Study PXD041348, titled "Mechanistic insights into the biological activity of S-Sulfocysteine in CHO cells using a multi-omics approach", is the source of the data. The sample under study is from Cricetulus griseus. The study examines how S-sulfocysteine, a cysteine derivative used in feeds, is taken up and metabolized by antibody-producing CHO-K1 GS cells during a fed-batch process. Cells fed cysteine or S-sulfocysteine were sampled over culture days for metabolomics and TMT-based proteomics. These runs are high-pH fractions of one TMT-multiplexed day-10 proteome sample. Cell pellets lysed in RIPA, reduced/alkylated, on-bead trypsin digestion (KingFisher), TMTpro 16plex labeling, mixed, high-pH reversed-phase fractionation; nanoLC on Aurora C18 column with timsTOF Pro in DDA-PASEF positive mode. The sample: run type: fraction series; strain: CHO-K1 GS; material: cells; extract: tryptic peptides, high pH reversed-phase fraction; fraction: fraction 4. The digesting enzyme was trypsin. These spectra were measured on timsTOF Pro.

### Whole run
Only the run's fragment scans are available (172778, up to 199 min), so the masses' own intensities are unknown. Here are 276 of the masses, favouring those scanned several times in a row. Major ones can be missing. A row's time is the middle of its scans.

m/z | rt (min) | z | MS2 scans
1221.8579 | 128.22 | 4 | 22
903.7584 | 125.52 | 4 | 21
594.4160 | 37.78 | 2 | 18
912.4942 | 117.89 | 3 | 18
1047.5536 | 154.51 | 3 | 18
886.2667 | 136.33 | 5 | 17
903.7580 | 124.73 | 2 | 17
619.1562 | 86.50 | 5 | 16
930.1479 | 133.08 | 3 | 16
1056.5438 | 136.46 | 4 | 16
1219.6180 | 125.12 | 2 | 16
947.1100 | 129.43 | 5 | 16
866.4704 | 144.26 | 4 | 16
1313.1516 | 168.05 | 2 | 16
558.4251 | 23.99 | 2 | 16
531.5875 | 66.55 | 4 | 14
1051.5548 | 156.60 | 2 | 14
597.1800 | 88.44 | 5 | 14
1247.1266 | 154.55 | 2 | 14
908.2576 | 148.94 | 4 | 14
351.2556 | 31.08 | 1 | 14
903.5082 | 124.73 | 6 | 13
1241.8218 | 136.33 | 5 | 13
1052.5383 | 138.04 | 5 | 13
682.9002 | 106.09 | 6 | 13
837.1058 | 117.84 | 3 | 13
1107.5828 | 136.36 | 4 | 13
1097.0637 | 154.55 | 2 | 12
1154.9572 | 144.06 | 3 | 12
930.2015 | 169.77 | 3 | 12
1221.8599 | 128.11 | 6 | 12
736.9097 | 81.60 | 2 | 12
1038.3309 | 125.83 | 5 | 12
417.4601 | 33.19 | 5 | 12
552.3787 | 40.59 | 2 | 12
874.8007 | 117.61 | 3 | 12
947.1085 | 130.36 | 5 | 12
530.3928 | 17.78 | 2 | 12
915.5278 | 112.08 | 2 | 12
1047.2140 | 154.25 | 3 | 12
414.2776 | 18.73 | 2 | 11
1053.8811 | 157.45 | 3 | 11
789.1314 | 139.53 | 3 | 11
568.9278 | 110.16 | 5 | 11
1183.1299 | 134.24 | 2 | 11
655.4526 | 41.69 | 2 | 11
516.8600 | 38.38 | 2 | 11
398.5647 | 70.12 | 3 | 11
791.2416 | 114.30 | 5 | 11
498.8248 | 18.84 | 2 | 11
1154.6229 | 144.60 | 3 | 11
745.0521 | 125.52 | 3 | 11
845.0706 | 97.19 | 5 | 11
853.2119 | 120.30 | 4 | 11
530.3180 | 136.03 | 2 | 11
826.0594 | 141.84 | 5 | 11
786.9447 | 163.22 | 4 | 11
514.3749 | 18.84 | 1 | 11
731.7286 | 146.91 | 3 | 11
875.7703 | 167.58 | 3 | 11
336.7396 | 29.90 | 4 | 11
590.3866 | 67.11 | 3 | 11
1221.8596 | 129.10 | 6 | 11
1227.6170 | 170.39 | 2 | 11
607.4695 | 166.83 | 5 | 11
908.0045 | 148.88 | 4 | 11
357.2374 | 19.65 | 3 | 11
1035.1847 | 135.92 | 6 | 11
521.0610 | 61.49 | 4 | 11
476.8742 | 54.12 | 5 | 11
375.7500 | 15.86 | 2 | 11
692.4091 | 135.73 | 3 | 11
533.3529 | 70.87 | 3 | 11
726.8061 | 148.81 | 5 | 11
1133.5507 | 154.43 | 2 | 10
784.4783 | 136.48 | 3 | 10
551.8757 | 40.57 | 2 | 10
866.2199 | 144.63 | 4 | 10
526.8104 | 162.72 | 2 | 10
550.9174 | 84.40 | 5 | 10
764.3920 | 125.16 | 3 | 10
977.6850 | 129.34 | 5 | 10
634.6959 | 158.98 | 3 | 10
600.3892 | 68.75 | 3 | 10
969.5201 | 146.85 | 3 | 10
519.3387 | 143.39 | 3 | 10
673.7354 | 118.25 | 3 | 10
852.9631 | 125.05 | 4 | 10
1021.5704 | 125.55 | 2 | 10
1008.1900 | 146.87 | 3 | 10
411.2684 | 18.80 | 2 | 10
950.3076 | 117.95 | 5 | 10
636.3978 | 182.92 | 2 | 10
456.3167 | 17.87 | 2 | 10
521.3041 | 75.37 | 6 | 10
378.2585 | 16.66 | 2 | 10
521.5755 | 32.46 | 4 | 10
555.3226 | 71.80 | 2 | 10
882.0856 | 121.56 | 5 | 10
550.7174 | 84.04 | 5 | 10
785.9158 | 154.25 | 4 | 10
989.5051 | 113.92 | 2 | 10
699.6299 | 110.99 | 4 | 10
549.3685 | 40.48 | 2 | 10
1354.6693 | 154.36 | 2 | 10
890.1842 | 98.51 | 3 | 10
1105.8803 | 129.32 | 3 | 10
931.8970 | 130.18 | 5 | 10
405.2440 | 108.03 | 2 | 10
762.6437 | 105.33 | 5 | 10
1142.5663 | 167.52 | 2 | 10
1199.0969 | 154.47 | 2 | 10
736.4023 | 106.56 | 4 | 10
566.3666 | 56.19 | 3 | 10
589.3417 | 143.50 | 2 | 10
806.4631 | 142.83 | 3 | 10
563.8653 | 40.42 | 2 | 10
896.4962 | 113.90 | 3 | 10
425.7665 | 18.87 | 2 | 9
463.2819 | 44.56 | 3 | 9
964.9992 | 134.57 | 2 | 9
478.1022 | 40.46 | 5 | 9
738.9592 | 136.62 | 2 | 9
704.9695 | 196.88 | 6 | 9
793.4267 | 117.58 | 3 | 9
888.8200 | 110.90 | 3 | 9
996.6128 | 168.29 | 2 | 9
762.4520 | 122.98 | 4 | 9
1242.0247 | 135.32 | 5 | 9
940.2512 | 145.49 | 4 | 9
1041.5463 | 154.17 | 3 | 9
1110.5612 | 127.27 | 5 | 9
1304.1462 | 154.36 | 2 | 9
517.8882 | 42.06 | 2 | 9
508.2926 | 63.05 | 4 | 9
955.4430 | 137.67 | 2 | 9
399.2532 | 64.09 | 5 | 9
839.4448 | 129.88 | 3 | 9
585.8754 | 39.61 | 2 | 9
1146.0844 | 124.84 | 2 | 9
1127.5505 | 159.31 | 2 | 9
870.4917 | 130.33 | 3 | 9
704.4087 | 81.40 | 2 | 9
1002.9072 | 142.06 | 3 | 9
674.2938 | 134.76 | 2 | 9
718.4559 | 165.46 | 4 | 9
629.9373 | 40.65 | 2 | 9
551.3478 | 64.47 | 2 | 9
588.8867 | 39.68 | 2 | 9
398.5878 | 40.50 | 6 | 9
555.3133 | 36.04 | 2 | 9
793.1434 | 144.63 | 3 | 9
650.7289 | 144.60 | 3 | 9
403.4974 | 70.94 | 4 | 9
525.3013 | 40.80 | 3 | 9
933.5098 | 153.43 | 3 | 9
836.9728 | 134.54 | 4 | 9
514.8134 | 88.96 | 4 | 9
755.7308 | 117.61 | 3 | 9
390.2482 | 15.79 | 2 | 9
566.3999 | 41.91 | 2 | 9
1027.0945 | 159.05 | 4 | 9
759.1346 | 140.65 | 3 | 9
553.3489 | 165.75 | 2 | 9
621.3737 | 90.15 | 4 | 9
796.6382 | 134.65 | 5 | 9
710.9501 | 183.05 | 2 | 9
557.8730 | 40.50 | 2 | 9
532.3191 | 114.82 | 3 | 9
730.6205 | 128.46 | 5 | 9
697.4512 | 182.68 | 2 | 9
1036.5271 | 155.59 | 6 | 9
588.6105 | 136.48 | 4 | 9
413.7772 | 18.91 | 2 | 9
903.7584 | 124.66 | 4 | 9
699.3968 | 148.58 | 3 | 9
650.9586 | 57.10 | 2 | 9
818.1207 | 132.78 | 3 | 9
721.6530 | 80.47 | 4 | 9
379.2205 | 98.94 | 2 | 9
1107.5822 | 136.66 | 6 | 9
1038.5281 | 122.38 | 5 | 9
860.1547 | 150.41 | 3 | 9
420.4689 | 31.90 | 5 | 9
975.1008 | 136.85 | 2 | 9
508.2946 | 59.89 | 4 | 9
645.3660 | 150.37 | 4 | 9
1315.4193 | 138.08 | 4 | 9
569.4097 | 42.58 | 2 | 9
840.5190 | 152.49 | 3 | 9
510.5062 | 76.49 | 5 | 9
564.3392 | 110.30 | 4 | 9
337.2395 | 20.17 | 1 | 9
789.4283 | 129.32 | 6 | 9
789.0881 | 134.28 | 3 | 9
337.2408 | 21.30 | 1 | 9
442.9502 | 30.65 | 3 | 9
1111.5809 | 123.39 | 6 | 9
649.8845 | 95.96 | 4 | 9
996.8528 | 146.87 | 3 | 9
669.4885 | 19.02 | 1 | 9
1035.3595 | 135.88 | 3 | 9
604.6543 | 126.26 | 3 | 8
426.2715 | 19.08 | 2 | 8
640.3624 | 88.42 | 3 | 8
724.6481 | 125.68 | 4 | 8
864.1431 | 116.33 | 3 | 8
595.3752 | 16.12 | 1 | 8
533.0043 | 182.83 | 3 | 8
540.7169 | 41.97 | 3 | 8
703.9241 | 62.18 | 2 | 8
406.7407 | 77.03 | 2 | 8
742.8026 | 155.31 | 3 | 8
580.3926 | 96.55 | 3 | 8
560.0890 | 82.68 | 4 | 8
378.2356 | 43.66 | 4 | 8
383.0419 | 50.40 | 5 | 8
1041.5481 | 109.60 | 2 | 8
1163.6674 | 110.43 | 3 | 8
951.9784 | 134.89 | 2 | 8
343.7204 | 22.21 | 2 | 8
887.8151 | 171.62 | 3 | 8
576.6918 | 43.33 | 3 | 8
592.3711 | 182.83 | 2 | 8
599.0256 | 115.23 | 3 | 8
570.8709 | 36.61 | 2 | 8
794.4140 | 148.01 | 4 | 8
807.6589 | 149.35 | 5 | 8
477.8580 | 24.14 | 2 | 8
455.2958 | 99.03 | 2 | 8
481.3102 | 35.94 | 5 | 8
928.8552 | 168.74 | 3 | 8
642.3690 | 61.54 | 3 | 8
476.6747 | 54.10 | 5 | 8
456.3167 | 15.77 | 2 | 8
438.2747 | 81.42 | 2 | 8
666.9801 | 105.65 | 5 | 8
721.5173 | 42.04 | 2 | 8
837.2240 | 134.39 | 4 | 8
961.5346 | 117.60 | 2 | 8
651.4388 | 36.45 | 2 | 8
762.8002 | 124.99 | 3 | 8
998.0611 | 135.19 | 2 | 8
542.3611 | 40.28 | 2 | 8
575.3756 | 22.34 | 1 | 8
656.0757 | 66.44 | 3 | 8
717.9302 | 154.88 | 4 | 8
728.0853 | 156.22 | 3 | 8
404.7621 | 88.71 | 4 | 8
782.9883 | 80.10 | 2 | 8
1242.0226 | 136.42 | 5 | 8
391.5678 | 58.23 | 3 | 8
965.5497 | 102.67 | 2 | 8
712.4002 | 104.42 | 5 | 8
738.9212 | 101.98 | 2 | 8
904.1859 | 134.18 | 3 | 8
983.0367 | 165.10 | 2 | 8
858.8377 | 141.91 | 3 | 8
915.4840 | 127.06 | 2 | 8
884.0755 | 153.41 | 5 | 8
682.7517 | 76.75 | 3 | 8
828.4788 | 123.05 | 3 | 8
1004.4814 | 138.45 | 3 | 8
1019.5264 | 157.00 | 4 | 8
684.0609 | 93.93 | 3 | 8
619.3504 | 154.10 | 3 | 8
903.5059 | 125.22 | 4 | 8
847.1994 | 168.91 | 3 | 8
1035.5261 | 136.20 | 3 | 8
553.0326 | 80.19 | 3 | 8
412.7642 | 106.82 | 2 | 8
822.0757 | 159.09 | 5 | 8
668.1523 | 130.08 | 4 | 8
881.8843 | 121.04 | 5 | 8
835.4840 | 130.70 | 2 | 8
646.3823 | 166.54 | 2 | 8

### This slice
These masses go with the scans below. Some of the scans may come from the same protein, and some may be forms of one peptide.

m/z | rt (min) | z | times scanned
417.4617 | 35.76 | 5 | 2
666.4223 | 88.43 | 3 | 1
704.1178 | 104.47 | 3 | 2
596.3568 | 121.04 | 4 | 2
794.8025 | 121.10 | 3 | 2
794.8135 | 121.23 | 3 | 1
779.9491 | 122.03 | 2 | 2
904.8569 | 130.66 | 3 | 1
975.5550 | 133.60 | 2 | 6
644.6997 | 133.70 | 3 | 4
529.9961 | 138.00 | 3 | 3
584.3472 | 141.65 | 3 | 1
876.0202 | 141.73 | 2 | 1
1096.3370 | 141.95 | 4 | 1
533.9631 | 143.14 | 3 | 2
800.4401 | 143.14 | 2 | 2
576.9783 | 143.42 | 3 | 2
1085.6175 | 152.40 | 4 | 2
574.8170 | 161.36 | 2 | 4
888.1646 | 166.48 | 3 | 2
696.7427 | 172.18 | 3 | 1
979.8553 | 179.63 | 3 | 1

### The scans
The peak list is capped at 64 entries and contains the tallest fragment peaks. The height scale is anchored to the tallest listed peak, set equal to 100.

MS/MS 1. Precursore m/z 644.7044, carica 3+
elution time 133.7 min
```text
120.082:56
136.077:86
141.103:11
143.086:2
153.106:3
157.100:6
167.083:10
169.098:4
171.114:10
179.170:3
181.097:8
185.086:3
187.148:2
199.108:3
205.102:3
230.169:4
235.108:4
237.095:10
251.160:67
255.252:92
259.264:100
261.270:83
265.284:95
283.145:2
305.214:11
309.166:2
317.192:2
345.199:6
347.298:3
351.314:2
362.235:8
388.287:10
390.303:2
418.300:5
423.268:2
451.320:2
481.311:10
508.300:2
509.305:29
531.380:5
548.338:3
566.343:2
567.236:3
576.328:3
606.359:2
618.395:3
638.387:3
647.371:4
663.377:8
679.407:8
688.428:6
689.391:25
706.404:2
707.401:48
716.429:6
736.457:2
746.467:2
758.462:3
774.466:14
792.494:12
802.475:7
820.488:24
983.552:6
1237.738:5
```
Peptide call: (tmtpro)-GFPTIYFS(-h2o)PANK(tmtpro) (good)
Protein: Protein disulfide-isomerase (A0A8C2LPG3)
Identified fragments: 136.077 immonium Y | 120.082 immonium F | 707.401 b(4) | 509.305 b(2) | 689.391 b(4)-H2O | 820.488 b(5) | 792.494 a(5) | 305.214 intact tag | 481.311 a(2) | 679.407 a(4) | 362.235 b(1) | 802.475 y(5) | 716.429 y(4)-NH3 | 983.552 b(6) | 548.338 y(2)-NH3 | 451.320 y(1) | 606.359 b(3)

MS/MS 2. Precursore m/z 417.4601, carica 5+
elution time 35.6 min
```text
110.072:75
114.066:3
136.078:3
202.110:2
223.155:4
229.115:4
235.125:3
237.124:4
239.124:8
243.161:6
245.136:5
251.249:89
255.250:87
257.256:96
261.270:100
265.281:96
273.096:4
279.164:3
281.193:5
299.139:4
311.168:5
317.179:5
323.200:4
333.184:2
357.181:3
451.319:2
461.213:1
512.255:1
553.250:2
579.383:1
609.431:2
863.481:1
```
Peptide call: not identified

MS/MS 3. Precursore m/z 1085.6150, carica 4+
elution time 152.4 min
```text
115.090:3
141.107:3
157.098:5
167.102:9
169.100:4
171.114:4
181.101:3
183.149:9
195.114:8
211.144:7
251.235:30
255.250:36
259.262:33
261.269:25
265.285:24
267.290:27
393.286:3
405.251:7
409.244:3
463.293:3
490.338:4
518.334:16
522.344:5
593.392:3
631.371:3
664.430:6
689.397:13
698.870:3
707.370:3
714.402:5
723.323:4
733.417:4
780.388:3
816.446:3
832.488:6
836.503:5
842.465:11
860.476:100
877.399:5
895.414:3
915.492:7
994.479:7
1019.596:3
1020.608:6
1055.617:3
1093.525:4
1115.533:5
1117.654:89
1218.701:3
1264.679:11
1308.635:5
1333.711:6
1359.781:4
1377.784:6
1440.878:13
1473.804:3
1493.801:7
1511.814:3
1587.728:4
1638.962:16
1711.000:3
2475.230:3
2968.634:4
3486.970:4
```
Peptide call: unidentified

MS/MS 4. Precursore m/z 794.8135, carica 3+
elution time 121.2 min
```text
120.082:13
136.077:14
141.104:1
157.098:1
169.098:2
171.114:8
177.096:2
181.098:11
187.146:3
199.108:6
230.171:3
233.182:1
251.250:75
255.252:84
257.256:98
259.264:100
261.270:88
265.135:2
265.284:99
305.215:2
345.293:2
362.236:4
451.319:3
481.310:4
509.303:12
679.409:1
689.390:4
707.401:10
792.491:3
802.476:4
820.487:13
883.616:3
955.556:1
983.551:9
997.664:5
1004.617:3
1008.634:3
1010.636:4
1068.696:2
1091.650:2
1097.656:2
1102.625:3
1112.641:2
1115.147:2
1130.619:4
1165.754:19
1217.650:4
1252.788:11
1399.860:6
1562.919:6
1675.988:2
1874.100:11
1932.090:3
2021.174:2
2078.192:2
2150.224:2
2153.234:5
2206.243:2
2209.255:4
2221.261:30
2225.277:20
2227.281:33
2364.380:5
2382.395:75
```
Compared with scan 1, the neutral mass is about 450.33 Da heavier. Shared peaks include scan 1's b(1), b(2), b(4), b(5), b(6) and y(1). Moved by the same mass: that scan's y(5) to 1252.788 (y(6) here).
Peptide call: (tmtpro)-GFPTIYFSPANK(tmtpro)K(tmtpro) (good)
Protein: Protein disulfide-isomerase (A0A8C2LPG3)
Identified fragments: 2382.395 precursor | 1165.754 y(5) | 136.077 immonium Y | 820.487 b(5) | 120.082 immonium F | 509.303 b(2) | 1252.788 y(6) | 1874.100 y(11) | 707.401 b(4) | 983.551 b(6) | 1399.860 y(7) | 1562.919 y(8) | 997.664 y(3) | 481.310 a(2) | 802.476 b(5)-H2O | 1130.619 b(7) | 362.236 b(1) | 1217.650 b(8) | 689.390 b(4)-H2O | 451.319 y(1) | 792.491 a(5) | 883.616 y(2) | 1932.090 b(12) | 1102.625 a(7) | 1675.988 y(9) | 1068.696 y(4) | 2021.174 y(12) | 305.215 intact tag | 955.556 a(6) | 679.409 a(4)

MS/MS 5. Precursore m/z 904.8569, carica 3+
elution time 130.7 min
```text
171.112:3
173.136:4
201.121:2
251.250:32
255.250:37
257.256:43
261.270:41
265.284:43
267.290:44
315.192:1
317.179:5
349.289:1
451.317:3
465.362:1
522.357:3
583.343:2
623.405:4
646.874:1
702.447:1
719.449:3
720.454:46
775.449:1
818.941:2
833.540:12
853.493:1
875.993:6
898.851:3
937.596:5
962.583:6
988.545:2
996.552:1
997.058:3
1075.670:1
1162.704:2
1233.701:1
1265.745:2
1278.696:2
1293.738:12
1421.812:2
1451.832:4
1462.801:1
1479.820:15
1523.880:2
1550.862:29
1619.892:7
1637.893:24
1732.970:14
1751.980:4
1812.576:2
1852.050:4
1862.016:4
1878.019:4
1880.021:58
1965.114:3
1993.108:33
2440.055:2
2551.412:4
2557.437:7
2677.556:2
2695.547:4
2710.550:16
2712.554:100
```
Peptide call: (tmtpro)-K(tmtpro)AEPMQWASLELPTAK(tmtpro) (firm)
Protein: Cysteine and histidine-rich domain-containing protein 1 (Chordc1, G3I8H9)
Identified fragments: 2712.554 precursor | 1880.021 b(11) | 720.454 y(4) | 1993.108 b(12) | 1550.862 b(8) | 1637.893 b(9) | 1479.820 b(7) | 1732.970 b(10)-H2O | 1293.738 b(6) | 833.540 y(5) | 1619.892 b(9)-H2O | 962.583 y(6) | 875.993 b(10)++ | 937.596 b(3) | 623.405 y(3) | 1862.016 b(11)-H2O | 1451.832 a(7) | 997.058 b(12)++ | 522.357 y(2) | 898.851 precursor-H2O+++ | 1965.114 a(12) | 451.317 y(1) | 1162.704 y(8) | 1265.745 a(6) | 583.343 b(5)++ | 201.121 internal SL | 702.447 y(4)-H2O | 1075.670 y(7) | 1462.801 b(7)-NH3

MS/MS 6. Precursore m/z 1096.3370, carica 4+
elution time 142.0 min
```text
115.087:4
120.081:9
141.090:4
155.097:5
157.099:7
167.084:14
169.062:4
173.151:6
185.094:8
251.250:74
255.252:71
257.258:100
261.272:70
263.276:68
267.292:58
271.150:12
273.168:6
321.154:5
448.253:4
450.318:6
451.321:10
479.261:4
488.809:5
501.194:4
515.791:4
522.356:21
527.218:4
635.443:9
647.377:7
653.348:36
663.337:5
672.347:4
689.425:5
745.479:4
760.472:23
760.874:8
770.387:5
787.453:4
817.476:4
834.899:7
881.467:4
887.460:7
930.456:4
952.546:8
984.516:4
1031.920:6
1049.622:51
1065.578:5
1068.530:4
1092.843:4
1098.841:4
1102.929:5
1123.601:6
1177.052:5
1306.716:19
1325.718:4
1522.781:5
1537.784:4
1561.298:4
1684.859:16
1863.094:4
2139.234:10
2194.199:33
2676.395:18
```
Peptide call: (tmtpro)-GWVLGPNNYYSFASQQQK(tmtpro)PEDTTIPSTELAK(tmtpro) (good)
Protein: 26S proteasome non-ATPase regulatory subunit 8 (Psmd8, A0A9J7GI07)
Identified fragments: 1049.622 y(7) | 760.472 b(4) | 522.356 y(2) | 1684.859 b(12)-H2O | 451.321 y(1) | 120.081 immonium F | 635.443 y(3) | 952.546 y(6) | 647.377 b(3) | 1537.784 b(11)-H2O | 817.476 b(5)

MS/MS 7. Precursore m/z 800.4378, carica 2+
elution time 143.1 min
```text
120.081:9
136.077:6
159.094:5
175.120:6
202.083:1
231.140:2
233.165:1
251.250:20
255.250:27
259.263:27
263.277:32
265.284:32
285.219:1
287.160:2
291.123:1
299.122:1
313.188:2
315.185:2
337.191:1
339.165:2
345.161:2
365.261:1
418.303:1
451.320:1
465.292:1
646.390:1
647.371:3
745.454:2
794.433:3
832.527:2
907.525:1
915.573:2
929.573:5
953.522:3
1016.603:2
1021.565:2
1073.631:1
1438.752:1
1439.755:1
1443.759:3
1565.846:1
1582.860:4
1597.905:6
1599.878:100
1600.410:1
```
Peptide call: (tmtpro)-LNDFINYLQR (fair)
Protein: Protein disulfide-isomerase (A0A8C2LPG3), if the peptide is right
Identified fragments: 1599.878 precursor | 120.081 immonium F | 175.120 y(1) | 136.077 immonium Y | 953.522 y(7) | 794.433 b(4) | 647.371 b(3) | 1021.565 b(6) | 907.525 b(5) | 418.303 b(1)

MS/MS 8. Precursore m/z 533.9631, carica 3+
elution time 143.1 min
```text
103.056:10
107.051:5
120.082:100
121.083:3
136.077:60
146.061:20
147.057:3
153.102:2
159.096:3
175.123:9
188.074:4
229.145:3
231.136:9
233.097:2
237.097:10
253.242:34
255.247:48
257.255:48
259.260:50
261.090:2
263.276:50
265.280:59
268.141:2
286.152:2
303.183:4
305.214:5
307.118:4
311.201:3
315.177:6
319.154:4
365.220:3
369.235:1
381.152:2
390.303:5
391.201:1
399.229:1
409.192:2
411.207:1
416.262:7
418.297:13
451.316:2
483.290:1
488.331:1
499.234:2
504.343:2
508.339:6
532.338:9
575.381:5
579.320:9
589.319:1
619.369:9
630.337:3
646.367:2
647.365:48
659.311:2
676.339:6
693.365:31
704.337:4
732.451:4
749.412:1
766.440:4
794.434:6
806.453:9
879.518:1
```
Peptide call: (tmtpro)-LNDFINYLQR (firm)
Protein: Protein disulfide-isomerase (A0A8C2LPG3)
Identified fragments: 120.082 immonium F | 136.077 immonium Y | 647.365 b(3) | 693.365 y(5) | 418.297 b(1) | 619.369 a(3) | 806.453 y(6) | 532.338 b(2) | 579.320 y(4) | 416.262 y(3) | 676.339 y(5)-NH3 | 794.434 b(4) | 305.214 intact tag | 390.303 a(1) | 766.440 a(4) | 303.183 y(2) | 630.337 b(3)-NH3 | 504.343 a(2) | 286.152 y(2)-NH3 | 399.229 y(3)-NH3

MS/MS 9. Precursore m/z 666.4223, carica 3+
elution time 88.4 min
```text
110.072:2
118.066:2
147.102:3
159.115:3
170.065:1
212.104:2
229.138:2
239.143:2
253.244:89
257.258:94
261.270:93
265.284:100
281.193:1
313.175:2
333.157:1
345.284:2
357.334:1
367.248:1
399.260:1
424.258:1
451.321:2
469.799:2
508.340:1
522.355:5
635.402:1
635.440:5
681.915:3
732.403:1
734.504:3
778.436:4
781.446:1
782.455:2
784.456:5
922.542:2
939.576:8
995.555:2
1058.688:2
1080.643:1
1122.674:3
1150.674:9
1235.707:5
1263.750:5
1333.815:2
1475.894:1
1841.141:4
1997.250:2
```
Peptide call: (tmtpro)-SK(tmtpro)DPNIVIAK(tmtpro) (good)
Protein: Protein disulfide-isomerase (A0A8C2LPG3)
Identified fragments: 1150.674 b(5) | 939.576 b(3) | 1263.750 b(6) | 522.355 y(2) | 635.440 y(3) | 734.504 y(4) | 1122.674 a(5) | 681.915 b(7)++ | 1997.250 precursor | 1058.688 y(7) | 451.321 y(1) | 922.542 b(3)-NH3 | 1475.894 b(8)

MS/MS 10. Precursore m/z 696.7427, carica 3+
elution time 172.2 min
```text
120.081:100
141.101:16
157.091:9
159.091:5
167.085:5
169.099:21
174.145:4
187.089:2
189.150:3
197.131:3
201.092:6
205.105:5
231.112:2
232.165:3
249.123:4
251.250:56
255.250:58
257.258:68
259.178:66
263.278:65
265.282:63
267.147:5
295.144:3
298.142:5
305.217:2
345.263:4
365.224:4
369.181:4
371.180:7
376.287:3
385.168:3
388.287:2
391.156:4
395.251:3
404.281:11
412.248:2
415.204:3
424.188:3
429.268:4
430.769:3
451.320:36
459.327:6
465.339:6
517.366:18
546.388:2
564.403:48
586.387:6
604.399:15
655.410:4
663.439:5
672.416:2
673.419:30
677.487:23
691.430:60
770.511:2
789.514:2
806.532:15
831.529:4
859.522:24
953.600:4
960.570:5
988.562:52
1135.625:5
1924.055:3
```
Peptide call: (tmtpro)-VLSSPAEFFELLK(tmtpro) (firm)
Protein: CDP-diacylglycerol--glycerol-3-phosphate 3-phosphatidyltransferase, mitochondrial (PGS1, Q9Z2Z7)
Identified fragments: 120.081 immonium F | 691.430 b(4) | 988.562 b(7) | 564.403 y(2) | 451.320 y(1) | 673.419 b(4)-H2O | 859.522 b(6) | 677.487 y(3) | 517.366 b(2) | 604.399 b(3) | 806.532 y(4) | 404.281 b(1) | 586.387 b(3)-H2O | 298.142 internal PAE | 663.439 a(4) | 1135.625 b(8) | 267.147 internal FF-CO | 960.570 a(7) | 953.600 y(5) | 831.529 a(6) | 295.144 internal FF | 385.168 internal SPAE | 424.188 internal EFF | 376.287 a(1) | 395.251 y(4)-NH3++

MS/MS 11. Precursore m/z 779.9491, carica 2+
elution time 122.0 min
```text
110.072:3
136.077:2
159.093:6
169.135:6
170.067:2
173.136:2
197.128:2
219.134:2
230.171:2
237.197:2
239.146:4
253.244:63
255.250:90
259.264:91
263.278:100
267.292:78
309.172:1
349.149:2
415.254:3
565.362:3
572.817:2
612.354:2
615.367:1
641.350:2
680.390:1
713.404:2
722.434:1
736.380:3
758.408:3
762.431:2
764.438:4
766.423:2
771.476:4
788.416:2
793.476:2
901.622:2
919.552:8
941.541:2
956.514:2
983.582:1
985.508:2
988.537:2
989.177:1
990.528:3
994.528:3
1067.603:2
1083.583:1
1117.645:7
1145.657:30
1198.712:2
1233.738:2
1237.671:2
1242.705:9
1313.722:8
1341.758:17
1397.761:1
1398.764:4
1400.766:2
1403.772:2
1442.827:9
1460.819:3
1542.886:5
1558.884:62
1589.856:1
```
Peptide call: unidentified

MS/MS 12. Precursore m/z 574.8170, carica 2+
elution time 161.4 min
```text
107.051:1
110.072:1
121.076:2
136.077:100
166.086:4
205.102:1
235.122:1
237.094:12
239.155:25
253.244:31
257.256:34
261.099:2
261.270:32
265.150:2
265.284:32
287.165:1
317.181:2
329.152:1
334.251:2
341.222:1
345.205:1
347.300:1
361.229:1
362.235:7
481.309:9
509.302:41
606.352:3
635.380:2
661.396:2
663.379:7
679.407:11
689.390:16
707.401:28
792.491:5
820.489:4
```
Against scan 4, the neutral mass is about 1233.80 Da lighter. Recurring here: that scan's b(1), b(2), b(4) and b(5).
Peptide call: (tmtpro)-GFPTIYF (firm)
Protein: Protein disulfide-isomerase (A0A8C2LPG3)
Identified fragments: 136.077 immonium Y | 509.302 b(2) | 707.401 b(4) | 689.390 b(4)-H2O | 679.407 a(4) | 481.309 a(2) | 362.235 b(1) | 792.491 a(5) | 820.489 b(5) | 166.086 y(1) | 606.352 b(3) | 329.152 y(2)

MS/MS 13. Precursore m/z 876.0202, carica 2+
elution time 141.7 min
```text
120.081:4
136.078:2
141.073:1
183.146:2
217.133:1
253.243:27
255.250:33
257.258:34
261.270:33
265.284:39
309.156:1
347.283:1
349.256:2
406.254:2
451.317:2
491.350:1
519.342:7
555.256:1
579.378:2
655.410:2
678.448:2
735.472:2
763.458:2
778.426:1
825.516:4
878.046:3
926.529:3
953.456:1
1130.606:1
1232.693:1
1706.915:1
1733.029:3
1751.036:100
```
Peptide call: (tmtpro)-TLPFYFVQK(tmtpro) (good)
Protein: Protein mono-ADP-ribosyltransferase PARP12 (Parp12, A0A8C2LU62)
Identified fragments: 1751.036 precursor | 519.342 b(2) | 120.081 immonium F | 825.516 y(4) | 926.529 b(5) | 735.472 a(4) | 579.378 y(2) | 763.458 b(4) | 406.254 b(1) | 136.078 immonium Y | 678.448 y(3) | 451.317 y(1) | 1232.693 y(7) | 491.350 a(2)

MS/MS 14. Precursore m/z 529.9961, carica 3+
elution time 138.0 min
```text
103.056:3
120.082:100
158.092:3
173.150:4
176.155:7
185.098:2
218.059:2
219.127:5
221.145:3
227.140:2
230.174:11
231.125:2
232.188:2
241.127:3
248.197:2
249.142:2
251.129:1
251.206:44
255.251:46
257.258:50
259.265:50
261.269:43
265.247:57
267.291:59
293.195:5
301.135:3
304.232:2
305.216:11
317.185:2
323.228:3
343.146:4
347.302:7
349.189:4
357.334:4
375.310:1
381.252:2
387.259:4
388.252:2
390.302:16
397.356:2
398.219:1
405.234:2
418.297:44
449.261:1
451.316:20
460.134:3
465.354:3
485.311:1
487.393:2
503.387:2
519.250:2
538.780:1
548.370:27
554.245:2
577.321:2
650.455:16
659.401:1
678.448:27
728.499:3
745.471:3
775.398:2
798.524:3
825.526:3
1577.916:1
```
Peptide call: (tmtpro)-ILFFNTPK(tmtpro) (good)
Protein: 26S proteasome non-ATPase regulatory subunit 8 (Psmd8, A0A9J7GI07)
Identified fragments: 120.082 immonium F | 418.297 b(1) | 548.370 y(2) | 678.448 b(3) | 451.316 y(1) | 390.302 a(1) | 650.455 a(3) | 503.387 a(2)

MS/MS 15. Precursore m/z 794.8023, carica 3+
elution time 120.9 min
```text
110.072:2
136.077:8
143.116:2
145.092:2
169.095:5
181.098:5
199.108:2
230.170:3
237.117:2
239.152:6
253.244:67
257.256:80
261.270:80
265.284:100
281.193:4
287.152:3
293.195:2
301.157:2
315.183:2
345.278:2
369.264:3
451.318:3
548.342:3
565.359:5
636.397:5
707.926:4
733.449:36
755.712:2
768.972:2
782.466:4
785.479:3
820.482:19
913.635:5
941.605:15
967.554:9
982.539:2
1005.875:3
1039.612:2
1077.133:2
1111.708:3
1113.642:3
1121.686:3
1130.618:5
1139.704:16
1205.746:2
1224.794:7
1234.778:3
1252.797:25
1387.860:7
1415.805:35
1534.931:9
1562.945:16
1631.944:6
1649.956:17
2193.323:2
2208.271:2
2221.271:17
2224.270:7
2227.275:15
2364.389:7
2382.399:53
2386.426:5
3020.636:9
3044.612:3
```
Peptide call: (tmtpro)-K(tmtpro)GFPTIYFSPANK(tmtpro) (firm)
Protein: Protein disulfide-isomerase (A0A8C2LPG3)
Identified fragments: 2382.399 precursor | 733.449 y(4) | 1252.797 b(6) | 820.482 y(5) | 1649.956 b(9) | 1139.704 b(5) | 1562.945 b(8) | 941.605 b(3) | 1534.931 a(8) | 967.554 y(6) | 136.077 immonium Y | 1224.794 a(6) | 1631.944 b(9)-H2O | 565.359 y(2) | 636.397 y(3) | 1130.618 y(7) | 451.318 y(1) | 1111.708 a(5) | 1121.686 b(5)-H2O | 548.342 y(2)-NH3 | 1234.778 b(6)-H2O | 369.264 b(1)++

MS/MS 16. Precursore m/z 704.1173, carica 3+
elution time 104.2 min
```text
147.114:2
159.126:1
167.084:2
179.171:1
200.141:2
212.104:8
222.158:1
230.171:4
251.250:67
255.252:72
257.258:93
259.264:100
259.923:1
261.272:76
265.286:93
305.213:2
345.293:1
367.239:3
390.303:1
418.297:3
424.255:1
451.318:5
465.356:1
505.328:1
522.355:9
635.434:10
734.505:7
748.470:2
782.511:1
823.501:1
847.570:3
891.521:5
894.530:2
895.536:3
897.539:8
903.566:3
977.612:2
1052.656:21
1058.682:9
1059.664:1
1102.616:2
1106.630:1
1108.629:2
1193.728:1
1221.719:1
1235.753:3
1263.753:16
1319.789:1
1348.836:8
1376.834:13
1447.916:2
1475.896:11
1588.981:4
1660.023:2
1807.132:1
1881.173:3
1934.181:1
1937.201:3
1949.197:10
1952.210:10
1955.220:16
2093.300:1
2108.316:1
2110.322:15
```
Against scan 9, this peptide measures about 113.09 Da heavier. The peaks in common include scan 9's y(1), y(2), y(3), y(4) and y(7). Moved by the same mass: that scan's b(3) to 1052.656 (b(4) here), b(5) to 1263.753 (b(6) here), b(6) to 1376.834 (b(7) here), b(8) to 1588.981 (b(9) here).
Peptide call: (tmtpro)-LSK(tmtpro)DPNIVIAK(tmtpro) (good)
Protein: Protein disulfide-isomerase (A0A8C2LPG3)
Identified fragments: 1052.656 b(4) | 1263.753 b(6) | 2110.322 precursor | 1376.834 b(7) | 1475.896 b(8) | 635.434 y(3) | 1058.682 y(7) | 522.355 y(2) | 1348.836 a(7) | 734.505 y(4) | 451.318 y(1) | 1588.981 b(9) | 1235.753 a(6) | 418.297 b(1) | 305.213 intact tag | 1660.023 b(10) | 1447.916 a(8) | 505.328 b(2) | 390.303 a(1)

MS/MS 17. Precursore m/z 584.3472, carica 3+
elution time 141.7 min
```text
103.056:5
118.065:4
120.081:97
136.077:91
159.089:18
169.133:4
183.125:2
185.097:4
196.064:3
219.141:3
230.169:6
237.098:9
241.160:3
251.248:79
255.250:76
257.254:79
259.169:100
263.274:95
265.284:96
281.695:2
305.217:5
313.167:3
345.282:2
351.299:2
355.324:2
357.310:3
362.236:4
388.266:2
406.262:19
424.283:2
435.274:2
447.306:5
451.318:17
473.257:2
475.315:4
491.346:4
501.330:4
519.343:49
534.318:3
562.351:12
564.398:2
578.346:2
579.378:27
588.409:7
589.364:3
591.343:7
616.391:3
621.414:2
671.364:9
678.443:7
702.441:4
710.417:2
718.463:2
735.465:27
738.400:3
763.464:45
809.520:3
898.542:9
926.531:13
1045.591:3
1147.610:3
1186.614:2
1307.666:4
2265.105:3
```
The same neutral mass as scan 13, at another charge and at about the same time. The peaks in common include scan 13's b(1), b(2), b(4), b(5), y(1), y(2) and y(3).
Peptide call: (tmtpro)-TLPFYFVQK(tmtpro) (firm)
Protein: Protein mono-ADP-ribosyltransferase PARP12 (Parp12, A0A8C2LU62)
Identified fragments: 120.081 immonium F | 136.077 immonium Y | 519.343 b(2) | 763.464 b(4) | 579.378 y(2) | 735.465 a(4) | 406.262 b(1) | 451.318 y(1) | 926.531 b(5) | 562.351 y(2)-NH3 | 678.443 y(3) | 588.409 a(3) | 501.330 b(2)-H2O | 491.346 a(2) | 616.391 b(3) | 578.346 precursor-H2O+++

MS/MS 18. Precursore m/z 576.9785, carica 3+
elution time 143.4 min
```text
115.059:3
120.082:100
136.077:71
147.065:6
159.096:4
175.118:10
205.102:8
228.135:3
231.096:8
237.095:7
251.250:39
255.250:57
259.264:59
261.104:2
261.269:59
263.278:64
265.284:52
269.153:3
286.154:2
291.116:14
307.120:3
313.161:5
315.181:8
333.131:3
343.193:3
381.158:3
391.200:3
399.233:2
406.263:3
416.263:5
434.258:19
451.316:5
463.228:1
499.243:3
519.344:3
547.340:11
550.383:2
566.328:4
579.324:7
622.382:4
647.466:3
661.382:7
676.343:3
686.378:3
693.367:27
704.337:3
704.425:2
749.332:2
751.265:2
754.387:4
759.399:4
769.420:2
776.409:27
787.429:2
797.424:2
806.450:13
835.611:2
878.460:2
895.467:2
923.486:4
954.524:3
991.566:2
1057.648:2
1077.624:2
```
Compared with scan 8, this peptide measures about 129.05 Da heavier. Recurring here: scan 8's y(3), y(4), y(5) and y(6). Shifted by that mass: scan 8's b(1) to 547.340 (b(2) here), b(2) to 661.382 (b(3) here), b(3) to 776.409 (b(4) here), b(4) to 923.486 (b(5) here).
Peptide call: (tmtpro)-ELNDFINYLQR (firm)
Protein: Protein disulfide-isomerase (A0A8C2LPG3)
Identified fragments: 120.082 immonium F | 136.077 immonium Y | 693.367 y(5) | 776.409 b(4) | 434.258 b(1) | 806.450 y(6) | 547.340 b(2) | 175.118 y(1) | 579.324 y(4) | 661.382 b(3) | 416.263 y(3) | 923.486 b(5) | 406.263 a(1) | 519.344 a(2) | 228.135 internal LN | 676.343 y(5)-NH3 | 391.200 internal INY | 286.154 y(2)-NH3 | 399.233 y(3)-NH3

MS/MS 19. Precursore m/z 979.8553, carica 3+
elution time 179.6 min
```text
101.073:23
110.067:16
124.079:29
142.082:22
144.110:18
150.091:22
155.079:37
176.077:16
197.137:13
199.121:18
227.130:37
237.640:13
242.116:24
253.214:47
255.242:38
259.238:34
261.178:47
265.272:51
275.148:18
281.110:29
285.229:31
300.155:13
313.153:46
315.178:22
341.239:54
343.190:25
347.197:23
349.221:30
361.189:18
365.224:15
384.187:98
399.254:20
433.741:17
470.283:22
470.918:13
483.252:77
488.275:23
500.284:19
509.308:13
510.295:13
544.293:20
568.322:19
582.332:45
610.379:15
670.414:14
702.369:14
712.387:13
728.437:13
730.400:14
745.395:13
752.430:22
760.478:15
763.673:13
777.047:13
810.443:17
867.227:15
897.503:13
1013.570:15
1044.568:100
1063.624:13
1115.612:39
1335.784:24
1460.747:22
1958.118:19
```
Peptide call: (ac)-AQAAVVVAVAEVTQVLC(cam)AAGGSLELAELR (good)
Protein: Protein mono-ADP-ribosyltransferase PARP12 (Parp12, A0A8C2LU62)
Identified fragments: 1044.568 y(10) | 384.187 b(4) | 483.252 b(5) | 313.153 b(3) | 582.332 b(6) | 1115.612 y(11) | 242.116 b(2) | 488.275 y(4) | 752.430 b(8) | 730.400 y(6) | 712.387 y(6)-H2O | 300.155 internal VAE

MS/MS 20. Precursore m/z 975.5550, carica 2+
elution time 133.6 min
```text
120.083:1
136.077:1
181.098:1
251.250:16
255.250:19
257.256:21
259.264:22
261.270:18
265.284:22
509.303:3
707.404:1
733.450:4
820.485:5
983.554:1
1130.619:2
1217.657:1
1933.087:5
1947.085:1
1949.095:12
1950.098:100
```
Against scan 1, this peptide measures about 18.00 Da heavier. Recurring here: scan 1's b(2), b(4), b(5) and b(6).
Peptide call: (tmtpro)-GFPTIYFSPANK(tmtpro) (good)
Protein: Protein disulfide-isomerase (A0A8C2LPG3)
Identified fragments: 1950.098 precursor | 820.485 b(5) | 733.450 y(4) | 509.303 b(2) | 1130.619 b(7) | 983.554 b(6) | 136.077 immonium Y | 707.404 b(4) | 1217.657 b(8) | 120.083 immonium F

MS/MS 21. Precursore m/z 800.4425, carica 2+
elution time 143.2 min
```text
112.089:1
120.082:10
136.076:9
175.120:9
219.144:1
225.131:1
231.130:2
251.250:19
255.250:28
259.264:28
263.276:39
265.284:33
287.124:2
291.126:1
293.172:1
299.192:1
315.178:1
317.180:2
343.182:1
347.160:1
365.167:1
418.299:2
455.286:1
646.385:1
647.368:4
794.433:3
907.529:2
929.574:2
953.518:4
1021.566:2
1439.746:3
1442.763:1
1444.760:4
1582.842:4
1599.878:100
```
Same neutral mass as scan 8, in a different charge state and at about the same time. Recurring here: that scan's b(1), b(3) and b(4).
Peptide call: (tmtpro)-LNDFINYLQR (good)
Protein: Protein disulfide-isomerase (A0A8C2LPG3)
Identified fragments: 1599.878 precursor | 120.082 immonium F | 136.076 immonium Y | 175.120 y(1) | 953.518 y(7) | 647.368 b(3) | 794.433 b(4) | 418.299 b(1) | 1021.566 b(6) | 907.529 b(5)

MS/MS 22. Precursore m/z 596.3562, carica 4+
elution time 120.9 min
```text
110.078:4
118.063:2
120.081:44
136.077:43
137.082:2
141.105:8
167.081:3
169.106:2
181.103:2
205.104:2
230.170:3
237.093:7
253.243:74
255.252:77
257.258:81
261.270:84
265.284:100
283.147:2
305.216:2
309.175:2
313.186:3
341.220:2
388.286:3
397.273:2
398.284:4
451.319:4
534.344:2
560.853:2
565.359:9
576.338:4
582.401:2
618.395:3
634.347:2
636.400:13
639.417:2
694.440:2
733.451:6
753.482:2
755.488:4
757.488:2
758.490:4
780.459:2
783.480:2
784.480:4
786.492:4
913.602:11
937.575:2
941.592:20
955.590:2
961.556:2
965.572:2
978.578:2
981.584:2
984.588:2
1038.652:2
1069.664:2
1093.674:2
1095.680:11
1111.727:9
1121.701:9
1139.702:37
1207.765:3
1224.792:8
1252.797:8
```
The same neutral mass as scan 15, at another charge and at about the same time. Recurring here: scan 15's b(3), b(5), b(6), y(1), y(2), y(3) and y(4).
Peptide call: (tmtpro)-K(tmtpro)GFPTIYFSPANK(tmtpro) (firm)
Protein: Protein disulfide-isomerase (A0A8C2LPG3)
Identified fragments: 120.081 immonium F | 136.077 immonium Y | 1139.702 b(5) | 941.592 b(3) | 636.400 y(3) | 913.602 a(3) | 565.359 y(2) | 1121.701 b(5)-H2O | 1224.792 a(6) | 1252.797 b(6) | 733.451 y(4) | 451.319 y(1) | 618.395 b(6)-NH3++ | 305.216 intact tag | 137.082 immonium Y M+1 | 1038.652 b(4)

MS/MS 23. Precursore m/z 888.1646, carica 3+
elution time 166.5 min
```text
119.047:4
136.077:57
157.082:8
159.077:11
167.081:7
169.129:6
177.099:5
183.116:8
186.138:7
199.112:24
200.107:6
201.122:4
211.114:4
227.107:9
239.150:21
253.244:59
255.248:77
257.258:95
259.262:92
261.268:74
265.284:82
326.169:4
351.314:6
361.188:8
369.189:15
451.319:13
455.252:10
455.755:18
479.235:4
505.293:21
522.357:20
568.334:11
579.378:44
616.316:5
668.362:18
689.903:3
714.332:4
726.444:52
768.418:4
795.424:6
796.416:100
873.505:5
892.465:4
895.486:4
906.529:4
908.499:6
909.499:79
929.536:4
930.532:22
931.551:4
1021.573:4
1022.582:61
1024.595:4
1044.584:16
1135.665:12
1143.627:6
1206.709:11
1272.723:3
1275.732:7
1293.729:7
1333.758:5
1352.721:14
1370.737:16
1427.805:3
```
Peptide call: (tmtpro)-AEYQILLASPEVNGFFGAK(tmtpro) (firm)
Protein: CDP-diacylglycerol--glycerol-3-phosphate 3-phosphatidyltransferase, mitochondrial (PGS1, Q9Z2Z7)
Identified fragments: 796.416 b(4) | 909.499 b(5) | 1022.582 b(6) | 136.077 immonium Y | 726.444 y(4) | 579.378 y(3) | 930.532 y(6) | 505.293 b(2) | 522.357 y(2) | 668.362 b(3) | 1044.584 y(7) | 1352.721 y(10)-NH3 | 451.319 y(1) | 1135.665 b(7) | 159.077 internal AS | 1206.709 b(8) | 1275.732 b(9)-H2O | 1293.729 b(9) | 873.505 y(5) | 768.418 a(4) | 326.169 internal PEV | 892.465 b(5)-NH3

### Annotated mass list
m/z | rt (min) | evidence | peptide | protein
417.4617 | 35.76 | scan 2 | unknown | -
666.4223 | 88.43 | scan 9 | (tmtpro)-SK(tmtpro)DPNIVIAK(tmtpro) | Protein disulfide-isomerase (A0A8C2LPG3)
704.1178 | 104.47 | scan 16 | (tmtpro)-LSK(tmtpro)DPNIVIAK(tmtpro) | Protein disulfide-isomerase (A0A8C2LPG3)
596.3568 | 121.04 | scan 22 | (tmtpro)-K(tmtpro)GFPTIYFSPANK(tmtpro) | Protein disulfide-isomerase (A0A8C2LPG3)
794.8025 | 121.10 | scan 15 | (tmtpro)-K(tmtpro)GFPTIYFSPANK(tmtpro) | Protein disulfide-isomerase (A0A8C2LPG3)
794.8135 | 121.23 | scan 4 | (tmtpro)-GFPTIYFSPANK(tmtpro)K(tmtpro) | Protein disulfide-isomerase (A0A8C2LPG3)
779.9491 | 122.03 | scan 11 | unknown | -
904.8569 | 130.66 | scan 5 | (tmtpro)-K(tmtpro)AEPMQWASLELPTAK(tmtpro) | Chordc1
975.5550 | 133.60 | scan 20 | (tmtpro)-GFPTIYFSPANK(tmtpro) | Protein disulfide-isomerase (A0A8C2LPG3)
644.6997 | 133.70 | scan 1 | (tmtpro)-GFPTIYFS(-h2o)PANK(tmtpro) | Protein disulfide-isomerase (A0A8C2LPG3)
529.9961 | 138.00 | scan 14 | (tmtpro)-ILFFNTPK(tmtpro) | Psmd8
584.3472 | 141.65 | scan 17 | (tmtpro)-TLPFYFVQK(tmtpro) | Parp12
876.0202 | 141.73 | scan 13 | (tmtpro)-TLPFYFVQK(tmtpro) | Parp12
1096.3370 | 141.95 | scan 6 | (tmtpro)-GWVLGPNNYYSFASQQQK(tmtpro)PEDTTIPSTELAK(tmtpro) | Psmd8
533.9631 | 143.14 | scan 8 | (tmtpro)-LNDFINYLQR | Protein disulfide-isomerase (A0A8C2LPG3)
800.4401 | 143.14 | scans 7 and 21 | (tmtpro)-LNDFINYLQR | Protein disulfide-isomerase (A0A8C2LPG3)
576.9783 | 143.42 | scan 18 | (tmtpro)-ELNDFINYLQR | Protein disulfide-isomerase (A0A8C2LPG3)
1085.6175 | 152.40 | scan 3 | unknown | -
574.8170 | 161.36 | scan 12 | (tmtpro)-GFPTIYF | Protein disulfide-isomerase (A0A8C2LPG3)
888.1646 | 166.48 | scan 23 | (tmtpro)-AEYQILLASPEVNGFFGAK(tmtpro) | PGS1
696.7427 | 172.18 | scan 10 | (tmtpro)-VLSSPAEFFELLK(tmtpro) | PGS1
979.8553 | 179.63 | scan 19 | (ac)-AQAAVVVAVAEVTQVLC(cam)AAGGSLELAELR | Parp12

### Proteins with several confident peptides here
- Scans 1, 4, 8, 9, 12, 15, 16, 18, 20, 21 and 22: 8 peptides of Protein disulfide-isomerase (A0A8C2LPG3). These scans cover residues 423-433, 448-461 and 472-482 of its 505 residues. Scan 7 may belong here too.
- Scans 6 and 14: 2 peptides of 26S proteasome non-ATPase regulatory subunit 8 (Psmd8, A0A9J7GI07). These scans cover residues 358-365 and 375-405 of its 418 residues.
- Scans 10 and 23: 2 peptides of CDP-diacylglycerol--glycerol-3-phosphate 3-phosphatidyltransferase, mitochondrial (PGS1, Q9Z2Z7). These scans cover residues 96-108 and 401-419 of its 553 residues.
- Scans 13, 17 and 19: 2 peptides of Protein mono-ADP-ribosyltransferase PARP12 (Parp12, A0A8C2LU62). These scans cover residues 2-30 and 546-554 of its 727 residues.